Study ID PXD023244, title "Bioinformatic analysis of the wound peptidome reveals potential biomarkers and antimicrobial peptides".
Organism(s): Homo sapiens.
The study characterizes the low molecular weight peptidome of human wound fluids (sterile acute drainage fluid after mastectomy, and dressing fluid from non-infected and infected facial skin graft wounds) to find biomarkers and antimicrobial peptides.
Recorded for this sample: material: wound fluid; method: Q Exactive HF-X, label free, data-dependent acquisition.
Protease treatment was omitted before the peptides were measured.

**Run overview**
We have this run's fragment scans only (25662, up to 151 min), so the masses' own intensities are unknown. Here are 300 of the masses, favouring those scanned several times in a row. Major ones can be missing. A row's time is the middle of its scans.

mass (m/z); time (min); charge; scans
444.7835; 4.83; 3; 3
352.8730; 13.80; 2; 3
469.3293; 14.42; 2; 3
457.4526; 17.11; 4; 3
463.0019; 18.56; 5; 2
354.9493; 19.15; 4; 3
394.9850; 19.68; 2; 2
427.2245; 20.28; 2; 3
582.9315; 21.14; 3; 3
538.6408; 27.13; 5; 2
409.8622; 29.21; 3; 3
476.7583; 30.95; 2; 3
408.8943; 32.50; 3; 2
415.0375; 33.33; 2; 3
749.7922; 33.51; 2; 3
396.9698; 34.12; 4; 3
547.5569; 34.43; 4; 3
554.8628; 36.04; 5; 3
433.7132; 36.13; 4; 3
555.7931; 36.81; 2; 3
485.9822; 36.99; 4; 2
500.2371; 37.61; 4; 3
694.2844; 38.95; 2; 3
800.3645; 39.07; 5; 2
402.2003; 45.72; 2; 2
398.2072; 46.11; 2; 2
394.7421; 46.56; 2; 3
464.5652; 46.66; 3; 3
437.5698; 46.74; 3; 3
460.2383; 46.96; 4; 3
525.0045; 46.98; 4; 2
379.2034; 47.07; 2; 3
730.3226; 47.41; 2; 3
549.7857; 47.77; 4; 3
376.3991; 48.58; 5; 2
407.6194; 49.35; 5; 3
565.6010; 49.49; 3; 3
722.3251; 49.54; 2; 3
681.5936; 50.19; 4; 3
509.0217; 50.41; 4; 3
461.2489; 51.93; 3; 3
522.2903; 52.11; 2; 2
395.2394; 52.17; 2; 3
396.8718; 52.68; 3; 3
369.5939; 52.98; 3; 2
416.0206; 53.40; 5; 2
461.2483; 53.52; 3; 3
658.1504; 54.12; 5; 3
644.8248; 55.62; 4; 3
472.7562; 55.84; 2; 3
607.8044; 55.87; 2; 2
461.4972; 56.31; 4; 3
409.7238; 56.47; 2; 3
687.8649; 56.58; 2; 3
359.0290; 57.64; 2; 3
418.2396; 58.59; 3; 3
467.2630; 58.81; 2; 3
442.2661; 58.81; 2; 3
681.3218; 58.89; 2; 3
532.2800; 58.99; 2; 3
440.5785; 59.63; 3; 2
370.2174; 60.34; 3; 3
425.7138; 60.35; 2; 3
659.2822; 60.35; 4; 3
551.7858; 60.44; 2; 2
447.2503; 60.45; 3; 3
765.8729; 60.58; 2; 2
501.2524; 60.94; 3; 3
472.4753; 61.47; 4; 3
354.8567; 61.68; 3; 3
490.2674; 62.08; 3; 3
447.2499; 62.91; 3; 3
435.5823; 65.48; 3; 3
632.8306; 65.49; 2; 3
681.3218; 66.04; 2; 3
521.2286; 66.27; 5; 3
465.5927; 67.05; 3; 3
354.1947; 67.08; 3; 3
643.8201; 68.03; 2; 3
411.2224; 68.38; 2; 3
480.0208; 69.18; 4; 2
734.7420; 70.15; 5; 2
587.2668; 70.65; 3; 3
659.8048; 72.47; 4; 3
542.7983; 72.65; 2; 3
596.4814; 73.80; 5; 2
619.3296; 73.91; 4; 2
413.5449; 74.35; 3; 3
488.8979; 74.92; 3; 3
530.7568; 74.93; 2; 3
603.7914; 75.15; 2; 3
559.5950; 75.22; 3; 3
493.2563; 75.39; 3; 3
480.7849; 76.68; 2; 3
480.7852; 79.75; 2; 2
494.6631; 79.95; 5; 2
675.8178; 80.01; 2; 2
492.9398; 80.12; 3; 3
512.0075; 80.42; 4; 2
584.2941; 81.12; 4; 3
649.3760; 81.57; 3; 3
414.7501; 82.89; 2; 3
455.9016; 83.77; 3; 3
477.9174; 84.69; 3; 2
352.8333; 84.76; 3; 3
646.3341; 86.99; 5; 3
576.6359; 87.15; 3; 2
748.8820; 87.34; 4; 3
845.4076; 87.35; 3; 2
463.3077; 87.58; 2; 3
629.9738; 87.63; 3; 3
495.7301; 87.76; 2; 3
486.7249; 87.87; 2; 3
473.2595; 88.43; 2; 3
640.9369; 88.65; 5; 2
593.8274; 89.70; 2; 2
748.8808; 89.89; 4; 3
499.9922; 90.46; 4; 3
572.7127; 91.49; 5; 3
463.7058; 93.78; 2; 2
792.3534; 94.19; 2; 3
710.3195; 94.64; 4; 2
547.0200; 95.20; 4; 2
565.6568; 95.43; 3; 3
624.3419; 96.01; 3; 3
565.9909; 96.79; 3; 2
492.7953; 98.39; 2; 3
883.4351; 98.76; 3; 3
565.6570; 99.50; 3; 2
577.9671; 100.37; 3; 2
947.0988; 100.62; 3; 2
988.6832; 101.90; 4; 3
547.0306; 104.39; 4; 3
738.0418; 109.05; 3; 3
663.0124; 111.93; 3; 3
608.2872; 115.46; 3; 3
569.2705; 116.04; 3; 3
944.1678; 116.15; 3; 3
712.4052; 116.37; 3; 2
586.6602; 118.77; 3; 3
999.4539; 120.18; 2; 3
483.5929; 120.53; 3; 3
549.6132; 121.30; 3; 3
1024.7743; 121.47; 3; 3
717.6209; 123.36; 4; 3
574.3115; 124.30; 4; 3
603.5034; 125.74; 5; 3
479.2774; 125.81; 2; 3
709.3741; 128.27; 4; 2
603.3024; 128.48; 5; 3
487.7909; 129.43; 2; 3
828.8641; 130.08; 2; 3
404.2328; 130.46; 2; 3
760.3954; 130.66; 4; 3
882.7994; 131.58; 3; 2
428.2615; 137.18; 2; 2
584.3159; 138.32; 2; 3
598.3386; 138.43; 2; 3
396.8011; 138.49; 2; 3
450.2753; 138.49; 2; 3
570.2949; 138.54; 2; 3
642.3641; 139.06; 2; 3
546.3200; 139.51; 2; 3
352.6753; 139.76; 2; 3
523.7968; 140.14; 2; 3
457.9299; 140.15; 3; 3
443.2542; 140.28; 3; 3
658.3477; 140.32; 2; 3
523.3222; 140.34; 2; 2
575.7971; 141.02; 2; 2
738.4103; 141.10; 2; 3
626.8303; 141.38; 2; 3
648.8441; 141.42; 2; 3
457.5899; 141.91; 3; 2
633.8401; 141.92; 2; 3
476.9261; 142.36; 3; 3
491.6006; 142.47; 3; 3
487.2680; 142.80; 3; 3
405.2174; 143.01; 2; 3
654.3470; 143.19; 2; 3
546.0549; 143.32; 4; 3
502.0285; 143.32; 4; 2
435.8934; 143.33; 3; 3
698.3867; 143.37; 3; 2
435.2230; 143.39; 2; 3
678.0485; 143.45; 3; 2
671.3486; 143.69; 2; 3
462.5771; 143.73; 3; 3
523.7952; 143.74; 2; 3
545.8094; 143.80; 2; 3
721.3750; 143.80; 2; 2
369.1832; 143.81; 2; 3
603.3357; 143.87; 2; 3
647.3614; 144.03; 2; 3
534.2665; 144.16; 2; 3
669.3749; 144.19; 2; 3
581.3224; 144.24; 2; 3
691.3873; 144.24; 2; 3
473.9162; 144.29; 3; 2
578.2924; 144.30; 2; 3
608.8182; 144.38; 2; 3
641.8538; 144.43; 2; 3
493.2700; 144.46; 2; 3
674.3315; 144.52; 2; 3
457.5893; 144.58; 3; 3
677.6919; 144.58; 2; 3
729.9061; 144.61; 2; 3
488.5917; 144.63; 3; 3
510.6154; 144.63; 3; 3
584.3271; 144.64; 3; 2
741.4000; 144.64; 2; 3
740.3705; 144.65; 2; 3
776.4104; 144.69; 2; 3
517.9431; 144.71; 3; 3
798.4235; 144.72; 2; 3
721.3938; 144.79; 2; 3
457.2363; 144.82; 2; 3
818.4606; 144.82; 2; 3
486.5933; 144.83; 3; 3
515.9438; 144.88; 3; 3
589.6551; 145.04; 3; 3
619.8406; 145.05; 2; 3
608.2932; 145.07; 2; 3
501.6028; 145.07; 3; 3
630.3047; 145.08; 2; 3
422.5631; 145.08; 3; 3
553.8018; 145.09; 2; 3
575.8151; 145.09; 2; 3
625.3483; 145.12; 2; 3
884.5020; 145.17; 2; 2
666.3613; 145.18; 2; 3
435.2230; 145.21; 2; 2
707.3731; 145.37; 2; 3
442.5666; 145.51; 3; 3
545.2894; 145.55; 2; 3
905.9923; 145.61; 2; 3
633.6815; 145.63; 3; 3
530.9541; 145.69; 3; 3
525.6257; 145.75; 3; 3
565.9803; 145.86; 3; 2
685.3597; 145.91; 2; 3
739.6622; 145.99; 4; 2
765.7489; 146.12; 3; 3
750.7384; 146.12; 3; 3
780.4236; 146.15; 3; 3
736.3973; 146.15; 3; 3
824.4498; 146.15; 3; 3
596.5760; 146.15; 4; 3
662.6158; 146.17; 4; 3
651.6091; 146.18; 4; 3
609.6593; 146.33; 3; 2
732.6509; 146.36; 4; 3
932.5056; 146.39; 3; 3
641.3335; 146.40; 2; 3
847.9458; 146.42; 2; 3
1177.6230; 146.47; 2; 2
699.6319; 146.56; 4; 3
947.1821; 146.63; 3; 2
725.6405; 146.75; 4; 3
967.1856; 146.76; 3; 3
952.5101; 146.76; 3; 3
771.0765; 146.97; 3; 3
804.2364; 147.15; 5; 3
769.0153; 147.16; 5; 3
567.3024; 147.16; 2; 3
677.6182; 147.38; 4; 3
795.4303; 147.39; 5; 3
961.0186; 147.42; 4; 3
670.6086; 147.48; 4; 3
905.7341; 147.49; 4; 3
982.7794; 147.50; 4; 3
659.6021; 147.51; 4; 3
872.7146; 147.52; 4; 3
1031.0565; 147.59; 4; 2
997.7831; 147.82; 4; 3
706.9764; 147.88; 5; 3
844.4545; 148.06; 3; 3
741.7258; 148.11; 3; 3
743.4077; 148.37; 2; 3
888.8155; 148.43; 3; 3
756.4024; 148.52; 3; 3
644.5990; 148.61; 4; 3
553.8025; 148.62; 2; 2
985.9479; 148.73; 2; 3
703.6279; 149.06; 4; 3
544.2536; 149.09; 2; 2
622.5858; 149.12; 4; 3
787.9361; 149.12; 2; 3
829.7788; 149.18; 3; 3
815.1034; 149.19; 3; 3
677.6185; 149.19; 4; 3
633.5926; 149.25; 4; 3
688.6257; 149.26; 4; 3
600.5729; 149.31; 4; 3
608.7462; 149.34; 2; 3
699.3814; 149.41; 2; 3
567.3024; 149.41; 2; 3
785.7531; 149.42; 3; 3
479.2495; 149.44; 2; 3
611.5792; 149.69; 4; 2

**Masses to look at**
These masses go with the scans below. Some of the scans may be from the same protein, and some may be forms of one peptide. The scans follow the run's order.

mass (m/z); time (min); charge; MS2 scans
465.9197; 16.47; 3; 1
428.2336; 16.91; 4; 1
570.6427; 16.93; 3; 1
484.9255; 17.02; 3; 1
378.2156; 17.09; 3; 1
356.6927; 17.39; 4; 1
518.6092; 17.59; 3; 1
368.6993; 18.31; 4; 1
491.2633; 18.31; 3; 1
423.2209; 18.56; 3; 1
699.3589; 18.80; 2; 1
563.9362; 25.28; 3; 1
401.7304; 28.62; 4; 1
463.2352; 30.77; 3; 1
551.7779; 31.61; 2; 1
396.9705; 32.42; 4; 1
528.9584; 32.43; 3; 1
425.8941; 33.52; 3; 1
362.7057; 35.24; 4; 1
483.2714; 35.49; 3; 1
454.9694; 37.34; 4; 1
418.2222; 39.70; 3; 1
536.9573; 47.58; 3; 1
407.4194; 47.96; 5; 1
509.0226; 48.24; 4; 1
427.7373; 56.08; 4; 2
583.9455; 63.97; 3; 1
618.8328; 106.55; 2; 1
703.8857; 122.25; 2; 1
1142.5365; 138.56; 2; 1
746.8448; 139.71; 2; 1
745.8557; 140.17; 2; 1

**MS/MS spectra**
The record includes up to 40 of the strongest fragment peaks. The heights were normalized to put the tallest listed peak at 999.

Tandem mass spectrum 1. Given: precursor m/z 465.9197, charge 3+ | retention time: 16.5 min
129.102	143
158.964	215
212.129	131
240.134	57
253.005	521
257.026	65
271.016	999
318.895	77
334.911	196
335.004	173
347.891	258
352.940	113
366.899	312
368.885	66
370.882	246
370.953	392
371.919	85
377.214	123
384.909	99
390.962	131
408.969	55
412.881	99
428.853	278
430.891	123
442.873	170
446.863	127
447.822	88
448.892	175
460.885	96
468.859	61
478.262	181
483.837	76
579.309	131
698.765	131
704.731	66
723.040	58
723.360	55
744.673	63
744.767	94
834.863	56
Interpreted peaks: 478.262 is y4 | 579.309 is y5 | 377.214 is y3 | 240.134 is b2-H2O | 723.360 is y7
ID: KEKVTSGSTTTTR
P(correct): 90%
Runners-up: nothing close
From: Fibrinogen alpha chain (FGA, P02671)

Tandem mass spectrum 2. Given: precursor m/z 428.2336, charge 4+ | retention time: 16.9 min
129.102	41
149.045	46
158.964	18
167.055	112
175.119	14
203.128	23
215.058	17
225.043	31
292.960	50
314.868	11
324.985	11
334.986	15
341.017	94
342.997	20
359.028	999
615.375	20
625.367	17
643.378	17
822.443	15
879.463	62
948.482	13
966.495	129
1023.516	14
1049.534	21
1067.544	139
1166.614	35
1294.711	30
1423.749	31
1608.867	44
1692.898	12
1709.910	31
Interpreted peaks: 1067.544 is y10 | 966.495 is y9 | 879.463 is y8 | 1608.867 is y15 | 1166.614 is y11 | 1423.749 is y13 | 1709.910 is precursor | 1294.711 is y12 | 1049.534 is y10-H2O | 643.378 is b6 | 625.367 is b6-H2O | 822.443 is y7 | 175.119 is y1 | 948.482 is y9-H2O
ID: TGKEKVTSGSTTTTRR
P(correct): 99%
Runners-up: nothing close
From: Fibrinogen alpha chain (FGA, P02671)

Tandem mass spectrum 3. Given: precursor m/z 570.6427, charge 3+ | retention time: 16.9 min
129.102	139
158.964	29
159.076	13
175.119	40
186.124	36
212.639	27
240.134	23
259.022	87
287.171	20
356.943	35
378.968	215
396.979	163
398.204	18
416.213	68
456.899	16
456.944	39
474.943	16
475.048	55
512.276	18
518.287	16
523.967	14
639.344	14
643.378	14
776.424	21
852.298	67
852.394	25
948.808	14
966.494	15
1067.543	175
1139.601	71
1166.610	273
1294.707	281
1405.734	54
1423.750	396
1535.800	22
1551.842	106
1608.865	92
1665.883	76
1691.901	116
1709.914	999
Same neutral mass as scan 2, at another charge and at about the same time. Shared peaks include that scan's b6, y1, y9, y10, y11, y12, y13 and y15.
Interpreted peaks: 1709.914 is precursor | 1423.750 is y13 | 1294.707 is y12 | 1166.610 is y11 | 1067.543 is y10 | 1551.842 is y14 | 1608.865 is y15 | 416.213 is b4 | 1405.734 is y13-H2O | 175.119 is y1 | 186.124 is internal GK | 1535.800 is b15 | 776.424 is y14++ | 287.171 is b3 | 398.204 is b4-H2O | 966.494 is y9 | 639.344 is y12-NH3++ | 643.378 is b6 | 159.076 is b2
ID: TGKEKVTSGSTTTTRR
P(correct): 99%
Runners-up: nothing close
From: Fibrinogen alpha chain (FGA, P02671)

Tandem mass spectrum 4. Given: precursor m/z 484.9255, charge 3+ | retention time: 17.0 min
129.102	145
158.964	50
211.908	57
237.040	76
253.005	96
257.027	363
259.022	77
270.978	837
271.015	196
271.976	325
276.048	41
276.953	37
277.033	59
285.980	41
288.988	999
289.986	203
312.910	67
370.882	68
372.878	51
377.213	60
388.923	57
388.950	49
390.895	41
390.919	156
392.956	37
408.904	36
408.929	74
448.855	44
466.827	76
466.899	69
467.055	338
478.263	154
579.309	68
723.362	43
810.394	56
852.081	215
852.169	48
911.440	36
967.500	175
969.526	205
Against scan 1, this peptide measures about 57.02 Da heavier. The peaks in common include that scan's y3, y4, y5 and y7.
Interpreted peaks: 478.263 is y4 | 579.309 is y5 | 377.213 is y3 | 810.394 is y8 | 723.362 is y7 | 911.440 is y9
ID: GKEKVTSGSTTTTR
P(correct): 90%
Runners-up: nothing close
From: Fibrinogen alpha chain (FGA, P02671)

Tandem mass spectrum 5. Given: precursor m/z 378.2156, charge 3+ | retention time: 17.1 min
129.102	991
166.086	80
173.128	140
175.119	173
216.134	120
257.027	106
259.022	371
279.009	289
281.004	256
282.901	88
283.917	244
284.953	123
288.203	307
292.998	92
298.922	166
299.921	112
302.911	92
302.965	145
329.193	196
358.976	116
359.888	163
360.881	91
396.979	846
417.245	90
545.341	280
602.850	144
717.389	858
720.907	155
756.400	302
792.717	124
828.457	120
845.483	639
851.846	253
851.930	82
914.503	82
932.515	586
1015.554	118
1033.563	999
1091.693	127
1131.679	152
Interpreted peaks: 1033.563 is y9 | 717.389 is y6 | 845.483 is y7 | 932.515 is y8 | 288.203 is y2 | 545.341 is y4 | 175.119 is y1 | 173.128 is a2 | 216.134 is internal SK | 828.457 is y7-NH3 | 1015.554 is y9-H2O | 417.245 is y3 | 914.503 is y8-H2O
ID: VTSKGDKELR
P(correct): 99%
Runners-up: nothing close
From: Fibrinogen alpha chain (FGA, P02671)

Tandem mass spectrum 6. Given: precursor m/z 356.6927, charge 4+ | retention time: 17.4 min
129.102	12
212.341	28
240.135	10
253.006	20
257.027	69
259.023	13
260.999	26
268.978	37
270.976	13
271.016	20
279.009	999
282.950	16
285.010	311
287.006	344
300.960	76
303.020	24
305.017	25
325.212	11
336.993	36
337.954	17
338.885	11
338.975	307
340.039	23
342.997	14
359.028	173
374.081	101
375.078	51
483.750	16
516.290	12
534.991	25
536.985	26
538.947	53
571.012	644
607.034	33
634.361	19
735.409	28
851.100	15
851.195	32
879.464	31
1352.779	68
Interpreted peaks: 879.464 is y8 | 735.409 is y6 | 634.361 is y5 | 483.750 is y9++ | 516.290 is y4-NH3 | 240.135 is b2-H2O
ID: EKVTSGSTTTTRR
P(correct): 90%
Runners-up: nothing close
From: Fibrinogen alpha chain (FGA, P02671)

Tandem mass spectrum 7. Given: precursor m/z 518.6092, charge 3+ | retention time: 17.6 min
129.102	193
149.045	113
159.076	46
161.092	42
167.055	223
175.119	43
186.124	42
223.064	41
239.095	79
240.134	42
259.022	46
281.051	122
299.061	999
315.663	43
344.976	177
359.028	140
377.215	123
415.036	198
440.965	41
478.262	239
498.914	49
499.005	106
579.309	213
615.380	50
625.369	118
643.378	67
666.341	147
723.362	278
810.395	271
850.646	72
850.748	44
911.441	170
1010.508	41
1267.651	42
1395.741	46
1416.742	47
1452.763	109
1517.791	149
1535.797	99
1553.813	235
Against scan 4, this peptide measures about 101.05 Da heavier. The peaks in common include that scan's y3, y4, y5, y7, y8 and y9.
Interpreted peaks: 723.362 is y7 | 810.395 is y8 | 478.262 is y4 | 1553.813 is precursor | 579.309 is y5 | 911.441 is y9 | 666.341 is y6 | 377.215 is y3 | 625.369 is b6-H2O | 1452.763 is y14 | 643.378 is b6 | 615.380 is a6 | 1395.741 is y13 | 159.076 is b2 | 175.119 is y1 | 1267.651 is y12 | 1010.508 is y10
ID: TGKEKVTSGSTTTTR
P(correct): 99%
Runners-up: nothing close
From: Fibrinogen alpha chain (FGA, P02671)

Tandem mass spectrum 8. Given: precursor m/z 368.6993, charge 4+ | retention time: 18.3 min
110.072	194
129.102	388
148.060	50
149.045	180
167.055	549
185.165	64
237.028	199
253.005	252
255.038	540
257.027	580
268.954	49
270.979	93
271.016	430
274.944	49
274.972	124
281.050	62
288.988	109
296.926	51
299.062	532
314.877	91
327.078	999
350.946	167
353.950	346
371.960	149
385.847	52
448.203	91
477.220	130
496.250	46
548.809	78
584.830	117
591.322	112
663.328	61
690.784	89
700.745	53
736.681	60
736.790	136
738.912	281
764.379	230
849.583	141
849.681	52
Interpreted peaks: 764.379 is y7 | 110.072 is imm. H | 591.322 is b5-H2O | 448.203 is y4 | 663.328 is y6 | 148.060 is y1 | 496.250 is b4
ID: HTEKLVTSKGDKE
P(correct): 90%
Runners-up: nothing close
From: Fibrinogen alpha chain (FGA, P02671)

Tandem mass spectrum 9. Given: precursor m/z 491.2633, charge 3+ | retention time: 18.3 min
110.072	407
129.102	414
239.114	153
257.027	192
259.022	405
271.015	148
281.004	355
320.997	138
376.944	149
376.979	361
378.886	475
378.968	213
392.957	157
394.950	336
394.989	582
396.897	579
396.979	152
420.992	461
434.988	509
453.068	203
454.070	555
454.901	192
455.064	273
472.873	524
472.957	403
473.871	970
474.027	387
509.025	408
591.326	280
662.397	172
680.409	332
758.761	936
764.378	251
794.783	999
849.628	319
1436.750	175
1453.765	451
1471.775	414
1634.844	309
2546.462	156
Interpreted peaks: 1471.775 is precursor | 110.072 is imm. H | 591.326 is b5-H2O | 764.378 is y7 | 239.114 is b2
ID: HTEKLVTSKGDKE
P(correct): 60%
Runners-up: nothing close
From: Fibrinogen alpha chain (FGA, P02671), if the peptide is right

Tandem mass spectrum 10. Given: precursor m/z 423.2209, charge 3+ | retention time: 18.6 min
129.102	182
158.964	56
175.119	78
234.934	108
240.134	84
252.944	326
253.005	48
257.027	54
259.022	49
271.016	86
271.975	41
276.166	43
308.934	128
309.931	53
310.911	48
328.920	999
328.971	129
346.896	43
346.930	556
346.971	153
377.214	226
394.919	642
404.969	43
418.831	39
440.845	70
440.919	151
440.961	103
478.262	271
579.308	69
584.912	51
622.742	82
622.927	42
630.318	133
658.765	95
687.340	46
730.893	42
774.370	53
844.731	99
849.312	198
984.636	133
Relative to scan 1, the neutral mass is about 128.10 Da lighter. Recurring here: scan 1's y3, y4 and y5.
Interpreted peaks: 478.262 is y4 | 377.214 is y3 | 240.134 is b2-H2O | 175.119 is y1 | 579.308 is y5 | 276.166 is y2
ID: EKVTSGSTTTTR
P(correct): 90%
Runners-up: nothing close
From: Fibrinogen alpha chain (FGA, P02671)

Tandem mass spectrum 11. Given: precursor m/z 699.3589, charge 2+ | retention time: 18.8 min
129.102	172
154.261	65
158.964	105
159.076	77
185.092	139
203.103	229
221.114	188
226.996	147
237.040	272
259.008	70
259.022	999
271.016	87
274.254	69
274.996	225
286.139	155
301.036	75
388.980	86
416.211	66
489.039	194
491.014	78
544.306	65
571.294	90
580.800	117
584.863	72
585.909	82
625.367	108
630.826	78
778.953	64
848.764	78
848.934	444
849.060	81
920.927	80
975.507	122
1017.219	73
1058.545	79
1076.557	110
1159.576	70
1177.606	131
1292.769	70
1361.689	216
Interpreted peaks: 203.103 is y2-H2O | 221.114 is y2 | 1177.606 is b12 | 975.507 is b10 | 580.800 is b12-NH3++ | 1076.557 is b11 | 625.367 is b6-H2O | 1058.545 is b11-H2O | 630.826 is b13-H2O++ | 159.076 is b2 | 1159.576 is b12-H2O | 416.211 is b4 | 544.306 is b5
ID: TGKEKVTSGSTTTT
P(correct): 90%
Runners-up: nothing close
From: Fibrinogen alpha chain (FGA, P02671)

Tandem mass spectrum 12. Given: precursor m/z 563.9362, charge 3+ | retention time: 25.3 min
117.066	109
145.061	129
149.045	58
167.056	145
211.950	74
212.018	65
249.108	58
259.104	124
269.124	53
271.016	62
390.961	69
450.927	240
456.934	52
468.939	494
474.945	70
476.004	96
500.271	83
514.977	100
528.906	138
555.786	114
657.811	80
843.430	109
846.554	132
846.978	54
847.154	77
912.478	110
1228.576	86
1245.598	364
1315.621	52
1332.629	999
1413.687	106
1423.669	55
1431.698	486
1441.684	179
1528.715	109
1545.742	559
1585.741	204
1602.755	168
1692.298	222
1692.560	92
Interpreted peaks: 1332.629 is y11 | 1545.742 is y13 | 1431.698 is y12 | 1245.598 is y10 | 1585.741 is y14-NH3 | 1441.684 is b13 | 1602.755 is y14 | 145.061 is b2 | 259.104 is b3 | 1528.715 is y13-NH3 | 117.066 is a2 | 1413.687 is y12-H2O | 1228.576 is y10-NH3 | 657.811 is y11-H2O++ | 249.108 is y2 | 1423.669 is b13-H2O
ID: SGNVSPGTRREYHTE
P(correct): 90%
Runners-up: nothing close
From: Fibrinogen alpha chain (FGA, P02671)

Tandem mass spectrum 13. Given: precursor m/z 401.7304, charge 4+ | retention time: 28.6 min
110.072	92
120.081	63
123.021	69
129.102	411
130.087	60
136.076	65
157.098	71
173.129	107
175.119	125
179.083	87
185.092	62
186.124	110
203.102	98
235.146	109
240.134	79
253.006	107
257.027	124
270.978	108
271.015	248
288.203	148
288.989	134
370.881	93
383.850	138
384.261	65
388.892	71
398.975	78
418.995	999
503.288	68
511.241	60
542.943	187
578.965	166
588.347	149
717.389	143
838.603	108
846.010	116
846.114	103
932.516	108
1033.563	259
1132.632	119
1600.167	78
Against scan 5, this peptide measures about 471.27 Da heavier. Recurring here: that scan's y1, y2, y6, y8 and y9.
Interpreted peaks: 1033.563 is y9 | 288.203 is y2 | 717.389 is y6 | 175.119 is y1 | 1132.632 is y10 | 932.516 is y8 | 203.102 is a2
ID: TEKLVTSKGDKELR
P(correct): 90%
Runners-up: nothing close
From: Fibrinogen alpha chain (FGA, P02671)

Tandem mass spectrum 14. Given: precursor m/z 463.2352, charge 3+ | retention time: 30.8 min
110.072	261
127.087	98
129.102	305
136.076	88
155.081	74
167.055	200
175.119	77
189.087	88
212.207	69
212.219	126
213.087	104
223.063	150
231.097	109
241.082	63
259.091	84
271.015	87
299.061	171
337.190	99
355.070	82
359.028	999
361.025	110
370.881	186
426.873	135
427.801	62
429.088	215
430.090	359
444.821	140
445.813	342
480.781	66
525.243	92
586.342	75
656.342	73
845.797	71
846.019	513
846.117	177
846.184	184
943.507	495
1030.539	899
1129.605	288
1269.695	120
Interpreted peaks: 1030.539 is y10 | 943.507 is y9 | 1129.605 is y11 | 231.097 is a2 | 337.190 is y6++ | 259.091 is b2 | 175.119 is y1 | 586.342 is y5 | 656.342 is y6-NH3 | 241.082 is b2-H2O
ID: EEVSGNVSPGTRR
P(correct): 99%
Runners-up: nothing close
From: Fibrinogen alpha chain (FGA, P02671)

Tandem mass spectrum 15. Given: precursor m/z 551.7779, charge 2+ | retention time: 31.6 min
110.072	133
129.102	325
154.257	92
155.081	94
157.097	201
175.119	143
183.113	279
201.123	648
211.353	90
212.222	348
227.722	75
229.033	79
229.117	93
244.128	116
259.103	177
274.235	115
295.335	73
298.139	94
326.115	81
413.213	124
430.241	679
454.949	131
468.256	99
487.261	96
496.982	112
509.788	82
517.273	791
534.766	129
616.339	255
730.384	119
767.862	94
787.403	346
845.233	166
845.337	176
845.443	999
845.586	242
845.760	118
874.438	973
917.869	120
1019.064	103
Interpreted peaks: 874.438 is y9 | 517.273 is y5 | 430.241 is y4 | 201.123 is a2 | 787.403 is y8 | 616.339 is y6 | 259.103 is internal SGN | 175.119 is y1 | 413.213 is y4-NH3 | 730.384 is y7 | 244.128 is internal VSG | 487.261 is y10++ | 155.081 is internal PG | 298.139 is b3-H2O | 229.117 is b2
ID: EVSGNVSPGTR
P(correct): 99%
Runners-up: nothing close
From: Fibrinogen alpha chain (FGA, P02671)

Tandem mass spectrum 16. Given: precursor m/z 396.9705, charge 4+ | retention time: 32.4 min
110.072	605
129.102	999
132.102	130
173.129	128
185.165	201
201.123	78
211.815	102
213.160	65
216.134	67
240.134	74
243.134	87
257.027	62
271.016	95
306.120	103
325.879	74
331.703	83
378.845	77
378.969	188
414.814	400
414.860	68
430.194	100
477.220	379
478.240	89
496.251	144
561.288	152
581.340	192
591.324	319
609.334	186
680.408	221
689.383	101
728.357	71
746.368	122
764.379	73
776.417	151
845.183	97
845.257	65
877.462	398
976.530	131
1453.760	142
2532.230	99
Against scan 8, the neutral mass is about 113.08 Da heavier. The peaks in common include that scan's b4. Shifted by that mass: scan 8's y4 to 561.288 (y5 here), y6 to 776.417 (y7 here), y7 to 877.462 (y8 here).
Interpreted peaks: 110.072 is imm. H | 877.462 is y8 | 591.324 is b5-H2O | 581.340 is a5 | 609.334 is b5 | 561.288 is y5 | 776.417 is y7 | 496.251 is b4 | 1453.760 is b13 | 976.530 is y9 | 132.102 is y1 | 689.383 is y6 | 430.194 is internal GDKE | 478.240 is b4-H2O | 243.134 is y2-H2O
ID: HTEKLVTSKGDKEL
P(correct): 99%
Runners-up: nothing close
From: Fibrinogen alpha chain (FGA, P02671)

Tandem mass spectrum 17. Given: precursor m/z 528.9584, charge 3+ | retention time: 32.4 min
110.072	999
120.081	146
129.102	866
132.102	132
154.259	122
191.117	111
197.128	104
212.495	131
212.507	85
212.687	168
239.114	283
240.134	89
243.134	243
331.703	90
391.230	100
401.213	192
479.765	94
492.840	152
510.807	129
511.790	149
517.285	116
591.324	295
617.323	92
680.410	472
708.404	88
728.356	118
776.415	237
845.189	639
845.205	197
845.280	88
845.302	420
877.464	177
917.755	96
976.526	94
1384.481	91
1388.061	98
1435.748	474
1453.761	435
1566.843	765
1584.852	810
Same neutral mass as scan 16, at another charge and at about the same time. Recurring here: that scan's b13, y1, y7, y8 and y9.
Interpreted peaks: 110.072 is imm. H | 1584.852 is precursor | 1435.748 is b13-H2O | 680.410 is a6 | 1453.761 is b13 | 591.324 is b5-H2O | 239.114 is b2 | 243.134 is y2-H2O | 776.415 is y7 | 877.464 is y8 | 132.102 is y1 | 976.526 is y9 | 479.765 is y9-H2O++ | 708.404 is b6
ID: HTEKLVTSKGDKEL
P(correct): 90%
Runners-up: nothing close
From: Fibrinogen alpha chain (FGA, P02671)

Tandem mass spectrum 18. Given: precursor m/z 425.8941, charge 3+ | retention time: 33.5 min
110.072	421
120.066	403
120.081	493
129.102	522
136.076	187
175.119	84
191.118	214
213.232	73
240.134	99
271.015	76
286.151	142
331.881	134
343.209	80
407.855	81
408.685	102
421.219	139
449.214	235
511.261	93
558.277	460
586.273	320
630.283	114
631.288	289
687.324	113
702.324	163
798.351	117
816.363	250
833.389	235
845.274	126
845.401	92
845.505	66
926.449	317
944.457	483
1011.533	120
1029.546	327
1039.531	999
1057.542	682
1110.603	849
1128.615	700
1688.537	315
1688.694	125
Interpreted peaks: 1039.531 is b8-H2O | 1057.542 is b8 | 944.457 is b7 | 558.277 is a4 | 110.072 is imm. H | 120.066 is y1 | 1029.546 is a8 | 586.273 is b4 | 926.449 is b7-H2O | 816.363 is b6 | 449.214 is b3 | 136.076 is imm. Y | 286.151 is b2 | 421.219 is a3 | 798.351 is b6-H2O | 687.324 is b5 | 408.685 is b6++
ID: REYHTEKLVT
P(correct): 99%
Runners-up: nothing close
From: Fibrinogen alpha chain (FGA, P02671)

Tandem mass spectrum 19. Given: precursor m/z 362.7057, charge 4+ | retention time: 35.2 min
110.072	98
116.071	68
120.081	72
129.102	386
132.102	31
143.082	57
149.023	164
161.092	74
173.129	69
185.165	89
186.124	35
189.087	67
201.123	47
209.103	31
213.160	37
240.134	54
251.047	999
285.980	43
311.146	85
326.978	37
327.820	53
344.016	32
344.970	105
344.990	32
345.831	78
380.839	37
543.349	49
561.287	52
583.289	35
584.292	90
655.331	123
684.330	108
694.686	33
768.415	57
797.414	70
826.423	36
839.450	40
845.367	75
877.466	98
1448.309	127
Against scan 16, the neutral mass is about 137.06 Da lighter. Shared peaks include that scan's y1, y5 and y8.
Interpreted peaks: 877.466 is y8 | 561.287 is y5 | 132.102 is y1
ID: TEKLVTSKGDKEL
P(correct): 90%
Runners-up: nothing close
From: Fibrinogen alpha chain (FGA, P02671)

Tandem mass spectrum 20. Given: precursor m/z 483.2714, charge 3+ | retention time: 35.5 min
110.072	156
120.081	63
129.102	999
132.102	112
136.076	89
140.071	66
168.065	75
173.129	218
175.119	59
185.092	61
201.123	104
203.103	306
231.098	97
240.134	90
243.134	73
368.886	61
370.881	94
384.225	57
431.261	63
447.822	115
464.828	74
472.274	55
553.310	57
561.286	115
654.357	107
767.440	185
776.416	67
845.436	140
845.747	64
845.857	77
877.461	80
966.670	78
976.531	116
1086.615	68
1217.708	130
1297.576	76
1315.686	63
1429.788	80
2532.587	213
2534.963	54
The same neutral mass as scan 19, in a different charge state and at about the same time. The peaks in common include scan 19's y1, y5 and y8.
Interpreted peaks: 203.103 is a2 | 1217.708 is y11 | 976.531 is y9 | 561.286 is y5 | 132.102 is y1 | 231.098 is b2 | 877.461 is y8 | 243.134 is y2-H2O | 776.416 is y7 | 472.274 is b4
ID: TEKLVTSKGDKEL
P(correct): 99%
Runners-up: nothing close
From: Fibrinogen alpha chain (FGA, P02671)

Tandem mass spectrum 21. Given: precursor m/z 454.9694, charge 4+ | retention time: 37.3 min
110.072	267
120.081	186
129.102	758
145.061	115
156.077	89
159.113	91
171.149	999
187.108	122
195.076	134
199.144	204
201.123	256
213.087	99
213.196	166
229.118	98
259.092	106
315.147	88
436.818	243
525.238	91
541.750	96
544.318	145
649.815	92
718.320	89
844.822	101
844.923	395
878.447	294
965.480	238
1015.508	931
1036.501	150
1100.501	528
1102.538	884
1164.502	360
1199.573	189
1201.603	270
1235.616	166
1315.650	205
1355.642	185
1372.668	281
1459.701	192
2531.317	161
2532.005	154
Against scan 14, this peptide measures about 429.16 Da heavier. Shared peaks include scan 14's b2. Shifted by that mass: that scan's y5 to 1015.508 (y8 here), y9 to 1372.668 (y12 here), y10 to 1459.701 (y13 here).
Interpreted peaks: 1015.508 is y8 | 1102.538 is y9 | 1372.668 is y12 | 1201.603 is y10 | 110.072 is imm. H | 1315.650 is y11 | 1459.701 is y13 | 1355.642 is y12-NH3 | 259.092 is b2 | 649.815 is y11-NH3++ | 156.077 is y1
ID: EEVSGNVSPGTRREYH
P(correct): 99%
Runners-up: nothing close
From: Fibrinogen alpha chain (FGA, P02671)

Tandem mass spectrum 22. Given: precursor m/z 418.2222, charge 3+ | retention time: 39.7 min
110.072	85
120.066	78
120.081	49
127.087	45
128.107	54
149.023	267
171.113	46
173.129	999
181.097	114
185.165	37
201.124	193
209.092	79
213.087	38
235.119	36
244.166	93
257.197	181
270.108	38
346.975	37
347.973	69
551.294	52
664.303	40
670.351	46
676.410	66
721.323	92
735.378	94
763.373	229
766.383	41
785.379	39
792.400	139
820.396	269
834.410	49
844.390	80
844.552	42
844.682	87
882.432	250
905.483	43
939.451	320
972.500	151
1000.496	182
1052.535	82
Interpreted peaks: 173.129 is a2 | 939.451 is y9 | 882.432 is y8 | 201.124 is b2 | 110.072 is imm. H | 1052.535 is y10 | 120.066 is y1 | 670.351 is y6 | 171.113 is internal IG | 905.483 is b9 | 664.303 is internal PDGHKE | 785.379 is y7 | 270.108 is internal GPD | 213.087 is internal PD
ID: TVIGPDGHKEVT
P(correct): 99%
Runners-up: nothing close
From: Fibrinogen alpha chain (FGA, P02671)

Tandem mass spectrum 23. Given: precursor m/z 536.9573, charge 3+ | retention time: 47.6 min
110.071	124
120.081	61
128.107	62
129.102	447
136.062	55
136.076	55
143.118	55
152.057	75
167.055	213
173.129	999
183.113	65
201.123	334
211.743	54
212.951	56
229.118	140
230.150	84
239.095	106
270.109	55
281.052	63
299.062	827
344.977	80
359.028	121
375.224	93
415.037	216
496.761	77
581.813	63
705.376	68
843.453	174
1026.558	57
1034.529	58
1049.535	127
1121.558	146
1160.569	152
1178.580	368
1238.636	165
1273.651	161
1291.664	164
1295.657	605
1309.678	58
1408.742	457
Against scan 22, this peptide measures about 356.21 Da heavier. The peaks in common include scan 22's b2. Shifted by that mass: that scan's y6 to 1026.558 (y9 here), y8 to 1238.636 (y11 here), y9 to 1295.657 (y12 here), y10 to 1408.742 (y13 here).
Interpreted peaks: 173.129 is a2 | 1295.657 is y12 | 1408.742 is y13 | 201.123 is b2 | 1238.636 is y11 | 229.118 is y2-H2O | 110.071 is imm. H | 375.224 is y3 | 230.150 is internal TK | 183.113 is b2-H2O | 1034.529 is b10 | 1026.558 is y9 | 270.109 is internal GPD
ID: TVIGPDGHKEVTKEV
P(correct): 90%
Runners-up: nothing close
From: Fibrinogen alpha chain (FGA, P02671)

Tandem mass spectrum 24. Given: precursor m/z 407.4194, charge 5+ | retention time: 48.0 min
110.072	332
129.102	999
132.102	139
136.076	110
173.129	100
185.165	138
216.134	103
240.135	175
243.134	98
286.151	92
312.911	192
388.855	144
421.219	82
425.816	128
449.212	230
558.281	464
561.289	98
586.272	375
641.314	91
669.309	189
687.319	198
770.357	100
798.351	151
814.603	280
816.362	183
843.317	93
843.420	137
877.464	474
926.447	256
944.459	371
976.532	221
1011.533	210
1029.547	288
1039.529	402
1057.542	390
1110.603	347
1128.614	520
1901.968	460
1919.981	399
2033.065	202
Compared with scan 17, this peptide measures about 448.21 Da heavier. The peaks in common include that scan's y1, y8 and y9. Moved by the same mass: scan 17's b2 to 687.319 (b5 here), b13 to 1901.968 (b16 here).
Interpreted peaks: 877.464 is y8 | 558.281 is a4 | 1901.968 is b16 | 1039.529 is b8-H2O | 1057.542 is b8 | 586.272 is b4 | 944.459 is b7 | 110.072 is imm. H | 1029.547 is a8 | 926.447 is b7-H2O | 449.212 is b3 | 976.532 is y9 | 2033.065 is precursor | 687.319 is b5 | 669.309 is b5-H2O | 816.362 is b6 | 798.351 is b6-H2O | 132.102 is y1 | 136.076 is imm. Y | 216.134 is internal SK | 243.134 is y2-H2O | 561.289 is y5 | 286.151 is b2 | 421.219 is a3
ID: REYHTEKLVTSKGDKEL
P(correct): 99%
Runners-up: nothing close
From: Fibrinogen alpha chain (FGA, P02671)

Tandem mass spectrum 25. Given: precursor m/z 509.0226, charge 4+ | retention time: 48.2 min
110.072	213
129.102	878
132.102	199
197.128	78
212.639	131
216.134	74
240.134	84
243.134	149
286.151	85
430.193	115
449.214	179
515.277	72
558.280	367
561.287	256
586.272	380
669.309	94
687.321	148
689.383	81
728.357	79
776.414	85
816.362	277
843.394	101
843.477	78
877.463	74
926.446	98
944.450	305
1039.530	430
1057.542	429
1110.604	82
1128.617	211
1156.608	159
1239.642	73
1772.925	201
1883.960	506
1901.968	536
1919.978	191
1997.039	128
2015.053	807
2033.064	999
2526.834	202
Same neutral mass as scan 24, in a different charge state and at about the same time. The peaks in common include that scan's b5, b6, b7, b8, b16, y1, y5 and y8.
Interpreted peaks: 2033.064 is precursor | 1901.968 is b16 | 1883.960 is b16-H2O | 1039.530 is b8-H2O | 1057.542 is b8 | 586.272 is b4 | 558.280 is a4 | 944.450 is b7 | 816.362 is b6 | 561.287 is y5 | 110.072 is imm. H | 1128.617 is a9 | 1772.925 is b15 | 132.102 is y1 | 449.214 is b3 | 1156.608 is b9 | 243.134 is y2-H2O | 687.321 is b5 | 430.193 is internal GDKE | 926.446 is b7-H2O | 669.309 is b5-H2O | 286.151 is b2 | 776.414 is y7 | 689.383 is y6 | 216.134 is internal SK | 877.463 is y8 | 1239.642 is b10-H2O
ID: REYHTEKLVTSKGDKEL
P(correct): 99%
Runners-up: nothing close
From: Fibrinogen alpha chain (FGA, P02671)

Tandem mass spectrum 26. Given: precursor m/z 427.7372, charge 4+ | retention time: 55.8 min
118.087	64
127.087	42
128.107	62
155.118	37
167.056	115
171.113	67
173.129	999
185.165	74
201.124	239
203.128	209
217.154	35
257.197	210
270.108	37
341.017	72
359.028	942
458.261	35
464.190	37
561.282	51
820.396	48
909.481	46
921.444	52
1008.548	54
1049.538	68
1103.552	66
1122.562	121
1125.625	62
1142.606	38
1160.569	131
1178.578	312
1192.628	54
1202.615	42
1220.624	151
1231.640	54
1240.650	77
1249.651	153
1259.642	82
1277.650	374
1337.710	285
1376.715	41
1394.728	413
Compared with scan 23, the neutral mass is about 99.07 Da heavier. Recurring here: that scan's b2. Shifted by that mass: that scan's y9 to 1125.625 (y10 here), y11 to 1337.710 (y12 here), y12 to 1394.728 (y13 here).
Interpreted peaks: 173.129 is a2 | 1394.728 is y13 | 1337.710 is y12 | 201.124 is b2 | 1240.650 is y11 | 118.087 is y1 | 1125.625 is y10 | 1376.715 is y13-H2O | 270.108 is internal GPD | 458.261 is internal KEVT | 217.154 is y2
ID: TVIGPDGHKEVTKEVV
P(correct): 90%
Runners-up: nothing close
From: Fibrinogen alpha chain (FGA, P02671)

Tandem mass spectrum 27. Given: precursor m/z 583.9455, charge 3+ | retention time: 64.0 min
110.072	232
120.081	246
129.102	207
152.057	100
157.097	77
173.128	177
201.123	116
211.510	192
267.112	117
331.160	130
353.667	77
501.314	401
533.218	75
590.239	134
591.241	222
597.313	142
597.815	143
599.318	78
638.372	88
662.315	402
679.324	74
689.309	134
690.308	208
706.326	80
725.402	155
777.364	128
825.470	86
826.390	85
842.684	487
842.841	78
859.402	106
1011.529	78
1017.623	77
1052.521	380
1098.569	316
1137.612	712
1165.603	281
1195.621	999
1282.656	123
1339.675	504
Interpreted peaks: 120.081 is imm. F | 110.072 is imm. H | 129.102 is y1-H2O | 331.160 is y7-H2O++ | 777.364 is b7 | 826.390 is y8 | 706.326 is b6 | 353.667 is b6++ | 679.324 is y7
ID: RHPDEAAFFDTASTGK
P(correct): 90%
Runners-up: nothing close
From: Fibrinogen alpha chain (FGA, P02671)

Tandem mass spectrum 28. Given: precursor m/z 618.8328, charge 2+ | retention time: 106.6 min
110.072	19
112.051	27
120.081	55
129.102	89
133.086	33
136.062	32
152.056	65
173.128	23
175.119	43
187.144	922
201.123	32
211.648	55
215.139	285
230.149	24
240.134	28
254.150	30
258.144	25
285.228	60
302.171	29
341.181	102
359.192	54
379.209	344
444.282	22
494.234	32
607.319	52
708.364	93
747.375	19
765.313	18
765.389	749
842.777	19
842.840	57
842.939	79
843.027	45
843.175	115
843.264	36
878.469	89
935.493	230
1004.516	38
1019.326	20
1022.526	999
Interpreted peaks: 1022.526 is y10 | 187.144 is a2 | 765.389 is y7 | 379.209 is y3 | 215.139 is b2 | 935.493 is y9 | 341.181 is b4-H2O | 708.364 is y6 | 878.469 is y8 | 120.081 is imm. F | 359.192 is b4 | 607.319 is y5 | 175.119 is y1 | 1004.516 is y10-H2O | 494.234 is y4 | 201.123 is internal LS | 302.171 is b3 | 240.134 is internal LSG-H2O | 258.144 is internal LSG | 173.128 is internal LS-CO | 747.375 is y7-H2O
ID: TLSGIGTLDGFR
P(correct): 99%
Runners-up: nothing close
From: Fibrinogen alpha chain (FGA, P02671)

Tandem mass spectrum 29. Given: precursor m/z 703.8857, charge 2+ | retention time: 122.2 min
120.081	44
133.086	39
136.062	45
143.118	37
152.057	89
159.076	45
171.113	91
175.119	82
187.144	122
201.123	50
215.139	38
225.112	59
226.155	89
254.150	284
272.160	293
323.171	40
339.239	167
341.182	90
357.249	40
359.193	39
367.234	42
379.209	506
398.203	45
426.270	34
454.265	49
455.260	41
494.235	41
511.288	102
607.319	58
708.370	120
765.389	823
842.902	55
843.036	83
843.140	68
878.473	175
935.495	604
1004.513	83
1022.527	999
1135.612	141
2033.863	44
Compared with scan 28, this peptide measures about 170.11 Da heavier. The peaks in common include that scan's y3, y4, y5, y6, y7, y8, y9 and y10.
Interpreted peaks: 1022.527 is y10 | 765.389 is y7 | 935.495 is y9 | 379.209 is y3 | 272.160 is b3 | 254.150 is b3-H2O | 878.473 is y8 | 1135.612 is y11 | 187.144 is internal TL-CO | 708.370 is y6 | 511.288 is b6-H2O | 171.113 is b2 | 1004.513 is y10-H2O | 175.119 is y1 | 607.319 is y5 | 201.123 is internal LS | 454.265 is b5-H2O | 159.076 is internal GT | 120.081 is imm. F | 367.234 is b4-H2O | 494.235 is y4 | 359.193 is internal GTLS | 215.139 is internal TL | 143.118 is a2
ID: LGTLSGIGTLDGFR
P(correct): 99%
Runners-up: nothing close
From: Fibrinogen alpha chain (FGA, P02671)

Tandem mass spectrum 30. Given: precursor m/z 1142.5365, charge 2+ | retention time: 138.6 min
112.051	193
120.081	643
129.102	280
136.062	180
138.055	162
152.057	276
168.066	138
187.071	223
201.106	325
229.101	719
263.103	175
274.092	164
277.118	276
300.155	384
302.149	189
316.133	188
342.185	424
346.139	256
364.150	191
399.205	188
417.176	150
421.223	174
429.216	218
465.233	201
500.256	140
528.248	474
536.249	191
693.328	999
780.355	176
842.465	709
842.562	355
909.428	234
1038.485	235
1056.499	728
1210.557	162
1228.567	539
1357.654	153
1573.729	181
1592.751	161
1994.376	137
Interpreted peaks: 693.328 is y6 | 1056.499 is b10 | 229.101 is internal PM | 120.081 is imm. F | 1228.567 is y11 | 528.248 is internal PMLGE | 342.185 is internal PML | 300.155 is internal LGE | 201.106 is internal PM-CO | 277.118 is y2-H2O | 346.139 is b3-H2O | 1038.485 is b10-H2O | 909.428 is b9 | 187.071 is internal GE | 429.216 is internal SPML | 465.233 is y4 | 536.249 is internal PGFFS | 364.150 is b3 | 302.149 is internal FPG | 399.205 is internal PMLG | 316.133 is internal SPM | 1573.729 is b15-H2O | 780.355 is y7 | 263.103 is b2 | 417.176 is b4-H2O
ID: FDTASTGKTFPGFFSPMLGEF
P(correct): 90%
Runners-up: nothing close
From: Fibrinogen alpha chain (FGA, P02671)

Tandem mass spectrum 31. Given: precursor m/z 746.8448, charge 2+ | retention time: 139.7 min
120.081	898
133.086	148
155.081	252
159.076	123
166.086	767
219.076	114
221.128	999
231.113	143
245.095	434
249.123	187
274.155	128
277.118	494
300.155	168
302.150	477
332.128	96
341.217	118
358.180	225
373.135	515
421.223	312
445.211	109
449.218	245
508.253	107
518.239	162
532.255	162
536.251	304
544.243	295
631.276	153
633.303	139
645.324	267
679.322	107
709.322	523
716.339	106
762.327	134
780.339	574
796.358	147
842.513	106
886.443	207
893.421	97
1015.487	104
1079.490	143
Interpreted peaks: 221.128 is a2 | 120.081 is imm. F | 166.086 is y1 | 709.322 is y6 | 277.118 is y2-H2O | 302.150 is internal FPG | 245.095 is internal PM[+15.9949] | 536.251 is internal PGFFS | 544.243 is internal PM[+15.9949]LGE | 645.324 is y6-CH4SO | 155.081 is internal PG | 449.218 is internal FPGF | 358.180 is internal PM[+15.9949]L | 249.123 is b2 | 300.155 is internal LGE | 532.255 is b5-H2O | 796.358 is y7 | 231.113 is b2-H2O | 633.303 is internal PGFFSP | 445.211 is internal SPM[+15.9949]L | 679.322 is b6-H2O | 332.128 is internal SPM[+15.9949]
ID: TFPGFFSPM[+15.9949]LGEF
P(correct): 90%
Runners-up: nothing close
From: Fibrinogen alpha chain (FGA, P02671)

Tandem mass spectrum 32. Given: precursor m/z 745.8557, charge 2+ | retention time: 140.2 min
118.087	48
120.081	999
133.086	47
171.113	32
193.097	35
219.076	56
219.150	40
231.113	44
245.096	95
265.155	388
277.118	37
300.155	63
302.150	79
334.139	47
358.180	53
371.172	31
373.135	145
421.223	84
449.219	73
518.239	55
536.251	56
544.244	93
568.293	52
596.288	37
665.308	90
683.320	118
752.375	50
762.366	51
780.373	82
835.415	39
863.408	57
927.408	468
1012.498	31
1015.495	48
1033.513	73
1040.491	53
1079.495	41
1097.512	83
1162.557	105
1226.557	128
Interpreted peaks: 120.081 is imm. F | 927.408 is b8 | 265.155 is y2 | 1226.557 is b11 | 683.320 is b6 | 1162.557 is b11-CH4SO | 245.096 is internal PM[+15.9949] | 544.244 is internal PM[+15.9949]LGE | 665.308 is b6-H2O | 421.223 is a4 | 1097.512 is b10 | 780.373 is b7 | 302.150 is b3 | 449.219 is b4 | 1033.513 is b10-CH4SO | 300.155 is internal LGE | 863.408 is b8-CH4SO | 536.251 is internal PGFFS | 1040.491 is b9 | 358.180 is internal PM[+15.9949]L | 568.293 is a5 | 762.366 is b7-H2O | 752.375 is a7 | 118.087 is y1 | 334.139 is internal GEF | 1079.495 is b10-H2O | 277.118 is internal EF | 596.288 is b5 | 171.113 is internal LG | 1012.498 is a9
ID: FPGFFSPM[+15.9949]LGEFV
P(correct): 98%
Runners-up: nothing close
From: Fibrinogen alpha chain (FGA, P02671)

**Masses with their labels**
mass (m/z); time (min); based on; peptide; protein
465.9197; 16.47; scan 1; KEKVTSGSTTTTR; FGA
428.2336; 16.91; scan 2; TGKEKVTSGSTTTTRR; FGA
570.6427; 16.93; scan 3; TGKEKVTSGSTTTTRR; FGA
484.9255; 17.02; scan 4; GKEKVTSGSTTTTR; FGA
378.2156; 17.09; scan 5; VTSKGDKELR; FGA
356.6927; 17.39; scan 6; EKVTSGSTTTTRR; FGA
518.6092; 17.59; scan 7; TGKEKVTSGSTTTTR; FGA
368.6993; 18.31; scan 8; HTEKLVTSKGDKE; FGA
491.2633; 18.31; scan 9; HTEKLVTSKGDKE (uncertain); FGA, if the peptide is right
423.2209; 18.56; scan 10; EKVTSGSTTTTR; FGA
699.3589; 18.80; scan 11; TGKEKVTSGSTTTT; FGA
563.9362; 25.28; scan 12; SGNVSPGTRREYHTE; FGA
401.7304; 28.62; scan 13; TEKLVTSKGDKELR; FGA
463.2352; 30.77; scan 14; EEVSGNVSPGTRR; FGA
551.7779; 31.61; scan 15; EVSGNVSPGTR; FGA
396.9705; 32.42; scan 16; HTEKLVTSKGDKEL; FGA
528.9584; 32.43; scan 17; HTEKLVTSKGDKEL; FGA
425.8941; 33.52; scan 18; REYHTEKLVT; FGA
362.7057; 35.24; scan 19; TEKLVTSKGDKEL; FGA
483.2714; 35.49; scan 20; TEKLVTSKGDKEL; FGA
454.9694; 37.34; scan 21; EEVSGNVSPGTRREYH; FGA
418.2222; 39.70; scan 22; TVIGPDGHKEVT; FGA
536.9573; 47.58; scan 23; TVIGPDGHKEVTKEV; FGA
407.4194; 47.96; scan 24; REYHTEKLVTSKGDKEL; FGA
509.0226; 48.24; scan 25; REYHTEKLVTSKGDKEL; FGA
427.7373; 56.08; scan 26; TVIGPDGHKEVTKEVV; FGA
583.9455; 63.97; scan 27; RHPDEAAFFDTASTGK; FGA
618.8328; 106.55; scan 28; TLSGIGTLDGFR; FGA
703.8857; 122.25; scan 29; LGTLSGIGTLDGFR; FGA
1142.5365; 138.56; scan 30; FDTASTGKTFPGFFSPMLGEF; FGA
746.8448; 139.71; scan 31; TFPGFFSPM[+15.9949]LGEF; FGA
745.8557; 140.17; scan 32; FPGFFSPM[+15.9949]LGEFV; FGA

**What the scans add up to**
- Scans 1, 2, 3, 4, 5, 6, 7, 8, 10, 11, 12, 13, 14, 15, 16, 17, 18, 19, 20, 21, 22, 23, 24, 25, 26, 27, 28, 29, 30, 31 and 32: 27 peptides of Fibrinogen alpha chain (FGA, P02671). These scans cover residues 414-459, 468-483, 497-510 and 512-541 of its 866 residues. Scan 9 may belong here too.